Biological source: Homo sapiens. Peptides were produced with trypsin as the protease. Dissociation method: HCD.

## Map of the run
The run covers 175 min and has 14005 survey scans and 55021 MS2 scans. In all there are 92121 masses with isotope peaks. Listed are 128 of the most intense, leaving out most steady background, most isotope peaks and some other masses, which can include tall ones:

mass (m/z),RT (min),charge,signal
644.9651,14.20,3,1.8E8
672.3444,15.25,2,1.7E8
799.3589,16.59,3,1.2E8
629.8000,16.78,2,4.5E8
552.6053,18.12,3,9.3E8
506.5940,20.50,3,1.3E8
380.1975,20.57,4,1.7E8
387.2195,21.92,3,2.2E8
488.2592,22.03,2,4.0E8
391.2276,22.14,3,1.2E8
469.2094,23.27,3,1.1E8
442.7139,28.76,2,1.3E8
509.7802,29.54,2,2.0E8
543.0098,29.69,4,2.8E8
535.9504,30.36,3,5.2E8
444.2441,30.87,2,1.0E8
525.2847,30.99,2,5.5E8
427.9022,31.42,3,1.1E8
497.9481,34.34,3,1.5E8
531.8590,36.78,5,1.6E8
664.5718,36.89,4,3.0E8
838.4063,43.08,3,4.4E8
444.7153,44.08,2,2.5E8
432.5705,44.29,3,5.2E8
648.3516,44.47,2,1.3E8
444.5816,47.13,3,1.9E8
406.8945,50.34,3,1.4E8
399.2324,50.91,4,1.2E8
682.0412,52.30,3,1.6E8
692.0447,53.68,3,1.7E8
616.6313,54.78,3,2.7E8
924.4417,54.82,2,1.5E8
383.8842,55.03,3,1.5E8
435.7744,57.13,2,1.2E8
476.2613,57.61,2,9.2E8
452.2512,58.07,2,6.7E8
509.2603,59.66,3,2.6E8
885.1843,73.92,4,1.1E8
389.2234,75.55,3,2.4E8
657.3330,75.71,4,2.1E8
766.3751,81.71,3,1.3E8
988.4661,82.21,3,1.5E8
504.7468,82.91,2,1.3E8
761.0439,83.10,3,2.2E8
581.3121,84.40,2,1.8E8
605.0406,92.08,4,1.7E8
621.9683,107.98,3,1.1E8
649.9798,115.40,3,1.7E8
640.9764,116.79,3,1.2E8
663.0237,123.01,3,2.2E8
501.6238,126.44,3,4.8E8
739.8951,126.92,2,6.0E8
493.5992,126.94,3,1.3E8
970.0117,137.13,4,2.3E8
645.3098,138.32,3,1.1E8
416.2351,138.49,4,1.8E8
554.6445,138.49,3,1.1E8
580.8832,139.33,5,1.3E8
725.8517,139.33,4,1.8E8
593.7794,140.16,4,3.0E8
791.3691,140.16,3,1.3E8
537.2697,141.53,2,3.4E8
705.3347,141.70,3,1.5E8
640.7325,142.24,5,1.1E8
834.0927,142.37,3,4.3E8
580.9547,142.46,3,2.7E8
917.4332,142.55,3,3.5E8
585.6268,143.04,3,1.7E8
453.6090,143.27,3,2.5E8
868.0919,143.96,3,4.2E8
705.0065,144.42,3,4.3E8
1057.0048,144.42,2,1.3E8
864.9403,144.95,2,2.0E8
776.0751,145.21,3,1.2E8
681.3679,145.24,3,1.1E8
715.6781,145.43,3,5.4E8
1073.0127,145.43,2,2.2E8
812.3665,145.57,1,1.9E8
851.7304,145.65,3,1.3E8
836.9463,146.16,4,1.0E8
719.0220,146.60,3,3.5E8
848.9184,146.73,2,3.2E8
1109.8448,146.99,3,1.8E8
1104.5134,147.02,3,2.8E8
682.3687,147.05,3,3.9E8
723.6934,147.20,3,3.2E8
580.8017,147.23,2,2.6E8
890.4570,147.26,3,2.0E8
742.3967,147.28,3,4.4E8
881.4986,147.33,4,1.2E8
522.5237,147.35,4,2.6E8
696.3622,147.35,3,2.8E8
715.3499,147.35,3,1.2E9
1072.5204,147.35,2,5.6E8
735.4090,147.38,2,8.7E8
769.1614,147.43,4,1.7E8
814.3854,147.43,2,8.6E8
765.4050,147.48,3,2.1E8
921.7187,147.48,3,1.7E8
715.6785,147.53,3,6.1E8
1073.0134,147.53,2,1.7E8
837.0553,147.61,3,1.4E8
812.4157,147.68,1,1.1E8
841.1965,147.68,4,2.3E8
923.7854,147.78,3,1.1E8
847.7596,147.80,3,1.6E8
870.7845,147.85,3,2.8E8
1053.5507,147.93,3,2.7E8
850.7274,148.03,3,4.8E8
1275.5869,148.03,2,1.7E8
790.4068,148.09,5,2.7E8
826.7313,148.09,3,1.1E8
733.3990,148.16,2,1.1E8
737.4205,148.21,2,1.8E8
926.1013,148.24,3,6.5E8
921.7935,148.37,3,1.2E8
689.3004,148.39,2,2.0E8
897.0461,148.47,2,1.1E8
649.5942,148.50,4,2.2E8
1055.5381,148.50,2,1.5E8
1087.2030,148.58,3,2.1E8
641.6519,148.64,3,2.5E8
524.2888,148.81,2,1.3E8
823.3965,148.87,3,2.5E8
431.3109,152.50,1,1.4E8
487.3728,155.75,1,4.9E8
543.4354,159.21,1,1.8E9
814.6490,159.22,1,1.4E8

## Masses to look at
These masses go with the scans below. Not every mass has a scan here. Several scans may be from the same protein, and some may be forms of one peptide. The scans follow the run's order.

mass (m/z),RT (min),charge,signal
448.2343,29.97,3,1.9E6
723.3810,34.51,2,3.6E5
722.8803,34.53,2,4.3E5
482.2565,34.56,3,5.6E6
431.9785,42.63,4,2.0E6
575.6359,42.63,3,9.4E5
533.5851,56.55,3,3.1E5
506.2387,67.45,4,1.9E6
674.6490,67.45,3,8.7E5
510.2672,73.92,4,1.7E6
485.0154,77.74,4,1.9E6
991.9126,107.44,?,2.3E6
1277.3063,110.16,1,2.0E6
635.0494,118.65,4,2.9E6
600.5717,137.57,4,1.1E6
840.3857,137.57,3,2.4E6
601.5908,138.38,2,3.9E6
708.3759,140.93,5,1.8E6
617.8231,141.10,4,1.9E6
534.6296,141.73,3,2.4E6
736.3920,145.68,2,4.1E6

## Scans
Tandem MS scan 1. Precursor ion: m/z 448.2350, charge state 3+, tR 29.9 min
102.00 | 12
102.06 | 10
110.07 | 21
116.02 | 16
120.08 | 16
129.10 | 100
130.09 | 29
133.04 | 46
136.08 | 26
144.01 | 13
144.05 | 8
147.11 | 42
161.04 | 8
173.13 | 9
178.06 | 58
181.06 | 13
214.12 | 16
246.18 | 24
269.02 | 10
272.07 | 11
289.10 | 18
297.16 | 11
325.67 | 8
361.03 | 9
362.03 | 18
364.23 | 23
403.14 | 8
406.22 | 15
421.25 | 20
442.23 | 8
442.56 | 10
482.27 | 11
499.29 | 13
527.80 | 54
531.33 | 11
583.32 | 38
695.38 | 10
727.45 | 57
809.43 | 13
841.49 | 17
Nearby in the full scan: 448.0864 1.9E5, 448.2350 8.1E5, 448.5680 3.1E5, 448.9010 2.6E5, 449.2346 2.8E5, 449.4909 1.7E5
Ions assigned: 102.06 is imm. E, 129.10 is y1-H2O, 130.09 is y1-NH3, 133.04 is a1, 147.11 is y1, 214.12 is internal-VN, 246.18 is y2, 272.07 is b2-NH3, 289.10 is b2, 364.23 is y6^2, 403.14 is b4, 421.25 is y7^2, 442.23 is p-H2O^3, 442.56 is p-NH3^3, 482.27 is internal-PVRE, 499.29 is y9^2, 527.80 is y10^2, 531.33 is y4, 583.32 is y11-NH3^2, 727.45 is y6, 841.49 is y7
Top candidate: C[Carbamidomethyl]QGGVNPVREVK (prob. 0.99)

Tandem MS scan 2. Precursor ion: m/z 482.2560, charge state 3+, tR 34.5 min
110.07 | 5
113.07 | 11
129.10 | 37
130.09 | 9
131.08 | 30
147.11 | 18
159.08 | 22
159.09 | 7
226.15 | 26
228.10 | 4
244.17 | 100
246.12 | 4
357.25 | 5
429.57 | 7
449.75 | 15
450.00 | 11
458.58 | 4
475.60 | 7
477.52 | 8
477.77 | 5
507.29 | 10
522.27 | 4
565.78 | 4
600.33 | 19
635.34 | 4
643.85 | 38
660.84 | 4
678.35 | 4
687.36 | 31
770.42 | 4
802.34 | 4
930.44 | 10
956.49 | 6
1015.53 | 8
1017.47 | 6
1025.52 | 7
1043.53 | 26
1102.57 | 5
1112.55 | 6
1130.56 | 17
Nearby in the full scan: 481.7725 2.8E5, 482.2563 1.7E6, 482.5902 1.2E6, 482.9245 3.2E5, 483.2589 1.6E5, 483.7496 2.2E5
Ions assigned: 129.10 is y1-H2O, 130.09 is y1-NH3, 131.08 is a2, 147.11 is y1, 159.08 is b2, 159.09 is imm. W, 226.15 is y2-H2O, 228.10 is b3-H2O, 244.17 is y2, 357.25 is y3, 429.57 is y10^3, 458.58 is y11^3, 507.29 is y8^2, 600.33 is y9^2, 635.34 is y10-NH3^2, 643.85 is y10^2, 678.35 is y11-H2O^2, 687.36 is y11^2
Top candidate: ASSWNREEKIPK (prob. 0.99)

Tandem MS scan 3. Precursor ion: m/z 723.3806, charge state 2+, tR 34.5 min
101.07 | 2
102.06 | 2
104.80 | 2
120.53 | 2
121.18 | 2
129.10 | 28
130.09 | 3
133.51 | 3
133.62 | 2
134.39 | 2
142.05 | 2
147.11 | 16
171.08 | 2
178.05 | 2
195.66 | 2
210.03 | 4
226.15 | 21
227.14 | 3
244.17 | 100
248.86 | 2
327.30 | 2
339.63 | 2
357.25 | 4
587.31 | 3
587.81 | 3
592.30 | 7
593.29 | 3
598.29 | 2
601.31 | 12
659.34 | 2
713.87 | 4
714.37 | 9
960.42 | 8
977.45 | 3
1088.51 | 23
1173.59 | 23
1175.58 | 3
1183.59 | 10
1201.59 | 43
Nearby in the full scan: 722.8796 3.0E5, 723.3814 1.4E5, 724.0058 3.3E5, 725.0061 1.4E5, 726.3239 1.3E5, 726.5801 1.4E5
Ions assigned: 102.06 is imm. E, 129.10 is y1-H2O, 130.09 is y1-NH3, 147.11 is y1, 226.15 is y2-H2O, 227.14 is y2-NH3, 244.17 is y2, 357.25 is y3, 592.30 is b10-H2O^2, 601.31 is b10^2, 713.87 is p-H2O^2, 714.37 is p-NH3^2, 960.42 is b8, 1088.51 is b9, 1173.59 is a10, 1183.59 is b10-H2O, 1201.59 is b10
Top candidate: ASSWNREEKIPK with an M+1 precursor (prob. 0.75)

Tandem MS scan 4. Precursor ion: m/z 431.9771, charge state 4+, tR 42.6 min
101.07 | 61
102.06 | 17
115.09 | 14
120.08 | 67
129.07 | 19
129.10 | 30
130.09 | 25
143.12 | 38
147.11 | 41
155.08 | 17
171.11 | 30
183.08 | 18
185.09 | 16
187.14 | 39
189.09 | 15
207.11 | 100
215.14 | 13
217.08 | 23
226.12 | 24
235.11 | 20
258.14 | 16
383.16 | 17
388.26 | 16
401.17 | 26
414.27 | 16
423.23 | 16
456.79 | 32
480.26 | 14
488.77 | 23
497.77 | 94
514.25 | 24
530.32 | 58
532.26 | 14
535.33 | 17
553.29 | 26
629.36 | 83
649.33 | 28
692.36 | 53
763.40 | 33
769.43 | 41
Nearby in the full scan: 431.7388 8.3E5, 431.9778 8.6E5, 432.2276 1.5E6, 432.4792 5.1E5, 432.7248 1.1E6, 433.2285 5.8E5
Ions assigned: 101.07 is imm. Q, 102.06 is imm. E, 129.10 is y1-H2O, 130.09 is y1-NH3, 147.11 is y1, 189.09 is a2, 217.08 is b2, 401.17 is b4-H2O, 488.77 is y8-H2O^2, 497.77 is y8^2, 514.25 is b5-H2O, 532.26 is b5, 553.29 is y9-NH3^2, 769.43 is y6
Top candidate: SETTLAQPQSLERHK (prob. 0.90)

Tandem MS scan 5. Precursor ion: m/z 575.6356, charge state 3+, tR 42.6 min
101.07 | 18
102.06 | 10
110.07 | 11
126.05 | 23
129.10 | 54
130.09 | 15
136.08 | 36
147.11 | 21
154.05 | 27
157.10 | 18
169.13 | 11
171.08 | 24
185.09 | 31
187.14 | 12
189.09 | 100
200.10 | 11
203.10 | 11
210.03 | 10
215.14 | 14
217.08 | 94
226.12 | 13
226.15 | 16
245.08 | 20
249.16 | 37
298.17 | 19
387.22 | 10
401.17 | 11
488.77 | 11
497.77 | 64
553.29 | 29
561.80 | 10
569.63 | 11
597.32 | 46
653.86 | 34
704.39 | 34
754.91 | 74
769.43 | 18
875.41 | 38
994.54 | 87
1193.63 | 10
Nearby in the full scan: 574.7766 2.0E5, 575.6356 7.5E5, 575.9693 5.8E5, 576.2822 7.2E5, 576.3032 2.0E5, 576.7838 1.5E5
Same neutral mass as scan 4, at another charge and at about the same time. The peaks in common include scan 4's b2, y1, y6 and y8^2.
Ions assigned: 101.07 is imm. Q, 102.06 is imm. E, 110.07 is imm. H, 129.10 is y1-H2O, 130.09 is y1-NH3, 147.11 is y1, 185.09 is internal-TT-H2O, 187.14 is internal-TL-CO, 189.09 is a2, 200.10 is internal-AQ, 203.10 is internal-TT, 215.14 is internal-TL, 217.08 is b2, 226.12 is internal-QP, 387.22 is internal-TTLA, 401.17 is b4-H2O, 488.77 is y8-H2O^2, 497.77 is y8^2, 553.29 is y9-NH3^2, 561.80 is y9^2, 569.63 is p-H2O^3, 597.32 is y10^2, 653.86 is y11^2, 704.39 is y12^2, 754.91 is y13^2, 769.43 is y6, 994.54 is y8, 1193.63 is y10
Top candidate: SETTLAQPQSLERHK (prob. 0.99)

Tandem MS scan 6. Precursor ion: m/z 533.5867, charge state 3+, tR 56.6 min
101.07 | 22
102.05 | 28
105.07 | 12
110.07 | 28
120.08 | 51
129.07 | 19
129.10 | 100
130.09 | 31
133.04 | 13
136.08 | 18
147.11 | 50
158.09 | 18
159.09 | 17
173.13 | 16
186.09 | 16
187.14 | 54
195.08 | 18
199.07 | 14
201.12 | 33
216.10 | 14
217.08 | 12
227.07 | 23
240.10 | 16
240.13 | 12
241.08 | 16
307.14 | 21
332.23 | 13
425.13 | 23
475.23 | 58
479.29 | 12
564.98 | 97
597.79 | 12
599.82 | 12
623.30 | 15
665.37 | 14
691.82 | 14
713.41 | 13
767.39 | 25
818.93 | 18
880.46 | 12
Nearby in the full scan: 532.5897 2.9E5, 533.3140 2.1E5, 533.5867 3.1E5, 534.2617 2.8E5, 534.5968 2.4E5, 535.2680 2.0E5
Ions assigned: 101.07 is a1, 102.05 is imm. E, 120.08 is imm. F, 129.10 is y1-H2O, 130.09 is y1-NH3, 133.04 is imm. C(cam), 147.11 is y1, 159.09 is imm. W, 240.10 is b2-H2O, 241.08 is b2-NH3, 332.23 is y3, 479.29 is y4, 597.79 is y10-H2O^2, 665.37 is y5
Top candidate: QEQQASC[Carbamidomethyl]TWFGKK with an M+1 precursor (prob. 0.90)

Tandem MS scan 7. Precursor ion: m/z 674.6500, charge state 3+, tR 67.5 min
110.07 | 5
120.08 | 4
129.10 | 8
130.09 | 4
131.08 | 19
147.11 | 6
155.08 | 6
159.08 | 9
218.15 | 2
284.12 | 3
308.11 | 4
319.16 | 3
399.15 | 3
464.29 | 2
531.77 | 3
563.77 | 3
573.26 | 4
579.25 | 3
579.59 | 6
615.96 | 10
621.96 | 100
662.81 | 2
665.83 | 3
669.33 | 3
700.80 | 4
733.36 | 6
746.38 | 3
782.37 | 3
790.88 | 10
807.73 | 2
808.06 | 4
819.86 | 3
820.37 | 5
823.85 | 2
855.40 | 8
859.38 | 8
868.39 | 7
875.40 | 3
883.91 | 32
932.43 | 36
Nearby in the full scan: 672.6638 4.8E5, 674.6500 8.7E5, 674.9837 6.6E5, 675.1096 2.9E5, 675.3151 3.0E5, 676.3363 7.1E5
Ions assigned: 120.08 is imm. F, 129.10 is y1-H2O, 130.09 is y1-NH3, 131.08 is a2, 147.11 is y1, 155.08 is internal-PG, 159.08 is b2, 218.15 is y2, 284.12 is internal-PGE, 399.15 is internal-PGED, 464.29 is y4, 621.96 is y16^3, 733.36 is y12^2, 782.37 is y13-NH3^2, 790.88 is y13^2, 855.40 is y14^2, 875.40 is y15-NH3^2, 883.91 is y15^2, 932.43 is y16^2
Top candidate: SAPGEDEEC[Carbamidomethyl]GRVRDFVAK (prob. 0.90)

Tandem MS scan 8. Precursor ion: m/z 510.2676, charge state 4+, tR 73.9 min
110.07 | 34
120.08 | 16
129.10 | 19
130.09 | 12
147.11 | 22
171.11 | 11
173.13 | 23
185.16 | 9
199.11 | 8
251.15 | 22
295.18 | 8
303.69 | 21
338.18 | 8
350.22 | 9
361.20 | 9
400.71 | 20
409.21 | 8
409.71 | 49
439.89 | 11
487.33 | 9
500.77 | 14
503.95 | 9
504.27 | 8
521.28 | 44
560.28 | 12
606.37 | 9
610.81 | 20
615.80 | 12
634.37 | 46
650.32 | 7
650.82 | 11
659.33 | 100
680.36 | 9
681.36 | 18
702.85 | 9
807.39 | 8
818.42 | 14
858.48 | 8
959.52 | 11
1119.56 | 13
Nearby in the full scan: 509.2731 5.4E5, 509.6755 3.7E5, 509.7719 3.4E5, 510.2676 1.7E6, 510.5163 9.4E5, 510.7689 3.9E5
Ions assigned: 110.07 is imm. H, 129.10 is y1-H2O, 130.09 is y1-NH3, 147.11 is y1, 171.11 is internal-PT-CO, 199.11 is internal-PT, 251.15 is b2, 350.22 is b3, 361.20 is b7^2, 439.89 is y11^3, 487.33 is y4, 521.28 is b5, 560.28 is y9^2, 606.37 is a6, 610.81 is y10^2, 634.37 is b6, 650.32 is y11-H2O^2, 650.82 is y11-NH3^2, 659.33 is y11^2, 702.85 is y12^2, 858.48 is y7, 959.52 is y8, 1119.56 is y9
Top candidate: LHVGNISPTC[Carbamidomethyl]TNQELRAK (prob. 0.99)

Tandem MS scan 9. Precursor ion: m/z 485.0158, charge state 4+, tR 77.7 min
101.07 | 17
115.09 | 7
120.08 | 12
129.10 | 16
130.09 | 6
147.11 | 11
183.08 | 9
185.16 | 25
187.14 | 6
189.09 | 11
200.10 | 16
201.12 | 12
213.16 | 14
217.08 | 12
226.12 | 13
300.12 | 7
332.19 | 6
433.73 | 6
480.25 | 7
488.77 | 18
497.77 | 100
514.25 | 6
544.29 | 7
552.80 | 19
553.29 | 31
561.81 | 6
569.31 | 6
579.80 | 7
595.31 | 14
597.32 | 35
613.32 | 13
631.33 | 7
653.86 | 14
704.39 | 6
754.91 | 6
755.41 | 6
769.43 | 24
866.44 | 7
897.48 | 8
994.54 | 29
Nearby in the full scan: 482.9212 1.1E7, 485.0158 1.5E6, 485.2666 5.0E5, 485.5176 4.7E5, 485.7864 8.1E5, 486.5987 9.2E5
Compared with scan 5, this peptide measures about 212.15 Da heavier. Recurring here: scan 5's y6, y8, y8^2, y9^2, y10^2, y11^2, y12^2 and y13^2.
Ions assigned: 101.07 is imm. Q, 129.10 is y1-H2O, 130.09 is y1-NH3, 147.11 is y1, 185.16 is a2, 189.09 is internal-SE-CO, 200.10 is internal-AQ, 201.12 is internal-LS, 213.16 is b2, 217.08 is internal-SE, 226.12 is internal-QP, 332.19 is y8^3, 488.77 is y8-H2O^2, 497.77 is y8^2, 552.80 is y9-H2O^2, 553.29 is y9-NH3^2, 561.81 is y9^2, 569.31 is y4, 597.32 is y10^2, 631.33 is b6, 653.86 is y11^2, 704.39 is y12^2, 754.91 is y13^2, 755.41 is y13^2 iso1, 769.43 is y6, 897.48 is y7, 994.54 is y8
Top candidate: VLSETTLAQPQSLERHK (prob. 0.99)

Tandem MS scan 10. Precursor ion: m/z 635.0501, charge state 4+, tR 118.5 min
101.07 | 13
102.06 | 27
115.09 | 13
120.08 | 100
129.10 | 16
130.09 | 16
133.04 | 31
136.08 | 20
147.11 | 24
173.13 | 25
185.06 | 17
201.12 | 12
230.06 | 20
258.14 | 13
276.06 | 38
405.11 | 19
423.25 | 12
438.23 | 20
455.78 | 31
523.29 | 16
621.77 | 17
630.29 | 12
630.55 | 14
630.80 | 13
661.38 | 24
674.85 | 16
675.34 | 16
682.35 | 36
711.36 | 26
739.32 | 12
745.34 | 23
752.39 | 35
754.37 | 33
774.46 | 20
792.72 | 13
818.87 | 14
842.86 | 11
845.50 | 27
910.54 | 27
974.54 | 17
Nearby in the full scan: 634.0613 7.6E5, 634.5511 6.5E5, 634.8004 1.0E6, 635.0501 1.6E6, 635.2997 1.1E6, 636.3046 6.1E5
Ions assigned: 101.07 is imm. Q, 102.06 is imm. E, 129.10 is y1-H2O, 130.09 is y1-NH3, 133.04 is a1, 147.11 is y1, 276.06 is b2, 405.11 is b3, 423.25 is y7^2, 523.29 is y9^2, 630.29 is p-H2O^4, 630.55 is p-NH3^4, 630.80 is p-NH3^4 iso1, 661.38 is y5, 674.85 is y12^2, 682.35 is y18^3, 711.36 is y19^3, 754.37 is y20^3, 774.46 is y6, 792.72 is y21^3, 845.50 is y7, 974.54 is y8
Top candidate: C[Carbamidomethyl]DESPSREVQSSEAEALARTWK with an M+1 precursor (prob. 0.99)

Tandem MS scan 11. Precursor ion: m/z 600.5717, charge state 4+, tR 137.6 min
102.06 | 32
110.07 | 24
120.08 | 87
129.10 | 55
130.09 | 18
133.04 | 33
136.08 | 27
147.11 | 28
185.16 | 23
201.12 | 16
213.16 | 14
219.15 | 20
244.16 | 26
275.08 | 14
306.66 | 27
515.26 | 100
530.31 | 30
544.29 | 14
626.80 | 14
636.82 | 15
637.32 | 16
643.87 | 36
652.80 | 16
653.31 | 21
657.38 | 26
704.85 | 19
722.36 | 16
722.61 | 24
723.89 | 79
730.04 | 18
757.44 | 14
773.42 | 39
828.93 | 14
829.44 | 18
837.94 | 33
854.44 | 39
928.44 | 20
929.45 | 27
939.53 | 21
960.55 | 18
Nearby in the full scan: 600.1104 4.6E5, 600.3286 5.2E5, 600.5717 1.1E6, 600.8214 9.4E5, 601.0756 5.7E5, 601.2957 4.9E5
Ions assigned: 102.06 is imm. E, 110.07 is imm. H, 129.10 is y1-H2O, 130.09 is y1-NH3, 133.04 is imm. C(cam), 136.08 is imm. Y, 147.11 is y1, 185.16 is internal-IV-CO, 213.16 is internal-IV, 275.08 is internal-C[Carbamidomethyl]N, 306.66 is b5^2, 515.26 is b4, 530.31 is y9^2, 643.87 is y11^2, 723.89 is y12^2, 773.42 is y13^2, 828.93 is y14-H2O^2, 829.44 is y14-NH3^2, 837.94 is y14^2, 854.44 is b7
Top candidate: HTYLPLEVC[Carbamidomethyl]NIVAGQRC[Carbamidomethyl]IKK (prob. 0.90)

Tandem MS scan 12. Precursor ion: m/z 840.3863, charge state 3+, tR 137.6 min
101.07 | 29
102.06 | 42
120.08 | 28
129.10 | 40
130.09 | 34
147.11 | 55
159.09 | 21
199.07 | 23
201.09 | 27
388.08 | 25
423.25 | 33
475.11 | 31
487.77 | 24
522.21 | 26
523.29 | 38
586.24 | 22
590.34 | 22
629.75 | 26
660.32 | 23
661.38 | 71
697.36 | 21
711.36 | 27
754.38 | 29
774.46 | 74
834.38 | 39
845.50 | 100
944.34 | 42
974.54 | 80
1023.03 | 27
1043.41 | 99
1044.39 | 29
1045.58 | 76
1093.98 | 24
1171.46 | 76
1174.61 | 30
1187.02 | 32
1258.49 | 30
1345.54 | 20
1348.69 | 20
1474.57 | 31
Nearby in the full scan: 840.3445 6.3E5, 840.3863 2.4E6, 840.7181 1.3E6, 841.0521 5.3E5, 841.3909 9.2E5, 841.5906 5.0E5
Ions assigned: 101.07 is imm. Q, 102.06 is imm. E, 129.10 is y1-H2O, 130.09 is y1-NH3, 147.11 is y1, 159.09 is imm. W, 201.09 is internal-EA, 388.08 is b3, 423.25 is y7^2, 475.11 is b4, 487.77 is y8^2, 522.21 is b9^2, 523.29 is y9^2, 586.24 is b10^2, 590.34 is y4, 629.75 is b11^2, 661.38 is y5, 697.36 is internal-PSREVQ, 711.36 is y19^3, 754.38 is y20^3, 774.46 is y6, 834.38 is p-H2O^3, 845.50 is y7, 944.34 is b8, 974.54 is y8, 1023.03 is y18^2, 1043.41 is b9, 1045.58 is y9, 1093.98 is b20^2, 1171.46 is b10, 1174.61 is y10, 1187.02 is b21^2, 1258.49 is b11, 1345.54 is b12, 1348.69 is y12, 1474.57 is b13
Top candidate: C[Pyro-carbamidomethyl]DESPSREVQSSEAEALARTWK (prob. 0.70)

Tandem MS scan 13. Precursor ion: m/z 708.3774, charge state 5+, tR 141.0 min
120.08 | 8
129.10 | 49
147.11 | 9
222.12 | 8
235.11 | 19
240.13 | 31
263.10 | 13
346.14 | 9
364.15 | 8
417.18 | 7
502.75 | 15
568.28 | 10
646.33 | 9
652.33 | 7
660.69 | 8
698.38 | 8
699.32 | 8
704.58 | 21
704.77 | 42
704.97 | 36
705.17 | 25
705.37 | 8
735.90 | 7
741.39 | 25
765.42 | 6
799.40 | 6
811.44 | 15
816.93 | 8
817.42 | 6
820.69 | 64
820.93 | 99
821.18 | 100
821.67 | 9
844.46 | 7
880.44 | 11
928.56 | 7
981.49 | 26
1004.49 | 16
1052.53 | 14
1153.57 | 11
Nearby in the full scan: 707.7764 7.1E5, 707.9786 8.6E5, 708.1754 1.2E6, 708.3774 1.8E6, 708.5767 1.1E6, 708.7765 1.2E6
Ions assigned: 129.10 is y1-H2O, 147.11 is y1, 240.13 is b2-H2O, 704.58 is p-H2O^5, 704.77 is p-NH3^5, 704.97 is p-NH3^5 iso1, 705.17 is p-NH3^5 iso2, 705.37 is p-NH3^5 iso3, 799.40 is b22^3, 816.93 is b15-H2O^2, 817.42 is b15-NH3^2, 928.56 is y8
Top candidate: EKPNQPAPRPPRQGPTNEAQMAAAAALARLEQK with an M+1 precursor (prob. 0.55)

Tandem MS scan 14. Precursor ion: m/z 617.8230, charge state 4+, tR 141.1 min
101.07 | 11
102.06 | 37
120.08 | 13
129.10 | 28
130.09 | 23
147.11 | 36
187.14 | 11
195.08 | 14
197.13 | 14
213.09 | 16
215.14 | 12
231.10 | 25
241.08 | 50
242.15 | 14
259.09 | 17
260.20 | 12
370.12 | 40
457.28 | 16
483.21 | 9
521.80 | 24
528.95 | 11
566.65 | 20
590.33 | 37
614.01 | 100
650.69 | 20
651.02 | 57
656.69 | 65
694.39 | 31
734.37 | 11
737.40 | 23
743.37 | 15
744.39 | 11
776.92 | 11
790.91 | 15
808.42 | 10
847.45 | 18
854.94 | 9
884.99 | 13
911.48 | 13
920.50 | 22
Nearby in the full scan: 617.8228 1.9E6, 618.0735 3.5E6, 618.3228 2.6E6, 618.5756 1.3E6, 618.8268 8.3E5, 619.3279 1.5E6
Ions assigned: 101.07 is imm. Q, 102.06 is a1, 129.10 is y1-H2O, 130.09 is y1-NH3, 147.11 is y1, 187.14 is y3^2, 231.10 is a2, 241.08 is b2-H2O, 242.15 is internal-LQ, 259.09 is b2, 260.20 is y2, 370.12 is b3-H2O, 457.28 is y9^2, 483.21 is b4-H2O, 521.80 is y10^2, 528.95 is y15^3, 566.65 is y16^3, 590.33 is y17^3, 614.01 is y18^3, 656.69 is y19^3, 694.39 is y20^3, 737.40 is y21^3, 884.99 is y17^2, 920.50 is y18^2
Top candidate: EEELQAALARAEDEGGARAQLLK (prob. 0.99)

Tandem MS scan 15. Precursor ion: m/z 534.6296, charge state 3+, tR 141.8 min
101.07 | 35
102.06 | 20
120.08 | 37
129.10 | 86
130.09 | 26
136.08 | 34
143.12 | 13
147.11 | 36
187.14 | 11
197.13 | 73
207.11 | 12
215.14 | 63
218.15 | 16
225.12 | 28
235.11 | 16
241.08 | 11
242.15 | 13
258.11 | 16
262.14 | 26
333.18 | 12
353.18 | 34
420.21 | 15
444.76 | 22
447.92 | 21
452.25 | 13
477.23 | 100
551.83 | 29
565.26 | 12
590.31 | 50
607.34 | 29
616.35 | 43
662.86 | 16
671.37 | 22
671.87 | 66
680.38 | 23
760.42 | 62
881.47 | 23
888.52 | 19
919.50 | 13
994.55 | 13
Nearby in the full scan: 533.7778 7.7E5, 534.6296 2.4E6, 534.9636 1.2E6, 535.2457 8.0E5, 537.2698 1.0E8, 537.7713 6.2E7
Ions assigned: 101.07 is imm. Q, 102.06 is a1, 129.10 is y1-H2O, 130.09 is y1-NH3, 147.11 is y1, 215.14 is a2, 225.12 is b2-H2O, 242.15 is internal-LQ, 258.11 is internal-QE, 262.14 is y2, 333.18 is y3, 353.18 is b3-H2O, 420.21 is y4, 444.76 is y9^2, 477.23 is y5, 551.83 is y11^2, 590.31 is y6, 607.34 is y12-H2O^2, 616.35 is y12^2, 671.37 is y13-H2O^2, 671.87 is y13-NH3^2, 680.38 is y13^2, 760.42 is y8, 881.47 is b8-H2O, 888.52 is y9, 994.55 is b9-H2O
Top candidate: ELQETLKGLLGSADK (prob. 0.99)

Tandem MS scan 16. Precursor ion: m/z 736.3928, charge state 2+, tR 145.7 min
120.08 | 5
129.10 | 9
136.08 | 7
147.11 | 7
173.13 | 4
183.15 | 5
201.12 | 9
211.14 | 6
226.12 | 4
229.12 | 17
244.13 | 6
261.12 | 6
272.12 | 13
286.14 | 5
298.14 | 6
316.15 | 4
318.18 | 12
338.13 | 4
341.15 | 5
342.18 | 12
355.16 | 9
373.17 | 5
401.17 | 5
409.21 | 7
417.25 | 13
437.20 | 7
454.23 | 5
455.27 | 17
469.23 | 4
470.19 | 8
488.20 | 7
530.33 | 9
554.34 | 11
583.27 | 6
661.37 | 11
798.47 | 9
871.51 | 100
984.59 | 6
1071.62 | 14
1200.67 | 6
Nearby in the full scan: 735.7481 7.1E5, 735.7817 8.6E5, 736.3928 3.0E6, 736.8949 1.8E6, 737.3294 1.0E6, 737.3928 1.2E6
Ions assigned: 129.10 is y1-H2O, 147.11 is y1, 173.13 is internal-SI-CO, 183.15 is internal-IP-CO, 201.12 is internal-SI, 211.14 is internal-IP, 229.12 is internal-VE, 244.13 is a3, 272.12 is b3, 298.14 is internal-VES-H2O, 316.15 is internal-VES, 318.18 is y3, 342.18 is internal-PIM, 373.17 is a4, 401.17 is b4, 417.25 is y4, 455.27 is internal-IPIM, 470.19 is b5-H2O, 488.20 is b5, 530.33 is y5, 554.34 is internal-PIMLV, 583.27 is b6-H2O, 661.37 is y6, 871.51 is y8, 984.59 is y9, 1071.62 is y10, 1200.67 is y11
Top candidate: GDVESIPIMLVGNK (prob. 0.99)

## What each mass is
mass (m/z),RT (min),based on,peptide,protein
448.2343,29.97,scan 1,C[Carbamidomethyl]QGGVNPVREVK,SORT1
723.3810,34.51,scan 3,ASSWNREEKIPK with an M+1 precursor (uncertain),"SEPTIN3, if the peptide is right"
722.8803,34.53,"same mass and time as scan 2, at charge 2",ASSWNREEKIPK,SEPTIN3
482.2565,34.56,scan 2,ASSWNREEKIPK,SEPTIN3
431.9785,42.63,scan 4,SETTLAQPQSLERHK,UBXN6
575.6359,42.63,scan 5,SETTLAQPQSLERHK,UBXN6
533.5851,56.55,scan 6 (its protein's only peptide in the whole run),QEQQASC[Carbamidomethyl]TWFGKK with an M+1 precursor,CASK (rests on one peptide)
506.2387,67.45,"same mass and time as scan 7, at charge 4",SAPGEDEEC[Carbamidomethyl]GRVRDFVAK,SORT1
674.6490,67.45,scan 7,SAPGEDEEC[Carbamidomethyl]GRVRDFVAK,SORT1
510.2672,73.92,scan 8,LHVGNISPTC[Carbamidomethyl]TNQELRAK,RBM4B
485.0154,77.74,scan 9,VLSETTLAQPQSLERHK,UBXN6
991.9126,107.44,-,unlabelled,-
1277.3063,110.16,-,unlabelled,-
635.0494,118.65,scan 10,C[Carbamidomethyl]DESPSREVQSSEAEALARTWK with an M+1 precursor,DIRAS2
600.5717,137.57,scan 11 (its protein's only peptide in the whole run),HTYLPLEVC[Carbamidomethyl]NIVAGQRC[Carbamidomethyl]IKK,AGO4 (or a close relative) (rests on one peptide)
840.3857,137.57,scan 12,C[Pyro-carbamidomethyl]DESPSREVQSSEAEALARTWK (uncertain),"DIRAS2, if the peptide is right"
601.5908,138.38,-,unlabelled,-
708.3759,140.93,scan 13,EKPNQPAPRPPRQGPTNEAQMAAAAALARLEQK with an M+1 precursor (uncertain),"UBXN6, if the peptide is right"
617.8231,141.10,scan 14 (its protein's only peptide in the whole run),EEELQAALARAEDEGGARAQLLK,MYH14 (rests on one peptide)
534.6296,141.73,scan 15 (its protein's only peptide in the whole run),ELQETLKGLLGSADK,TBRG4 (rests on one peptide)
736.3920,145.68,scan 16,GDVESIPIMLVGNK,DIRAS2

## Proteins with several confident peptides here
- Scans 1 and 7: 2 peptides of Sortilin (SORT1, Q99523). These scans cover residues 78-95 and 723-734 of its 831 residues.
- Scans 4, 5 and 9: 2 peptides of UBX domain-containing protein 6 (UBXN6, Q9BZV1). These scans cover residues 241-257 of its 441 residues. Scan 13 may belong here too.
- Scans 10 and 16: 2 peptides of GTP-binding protein Di-Ras2 (DIRAS2, Q96HU8). These scans cover residues 109-144 of its 199 residues. Scan 12 may belong here too.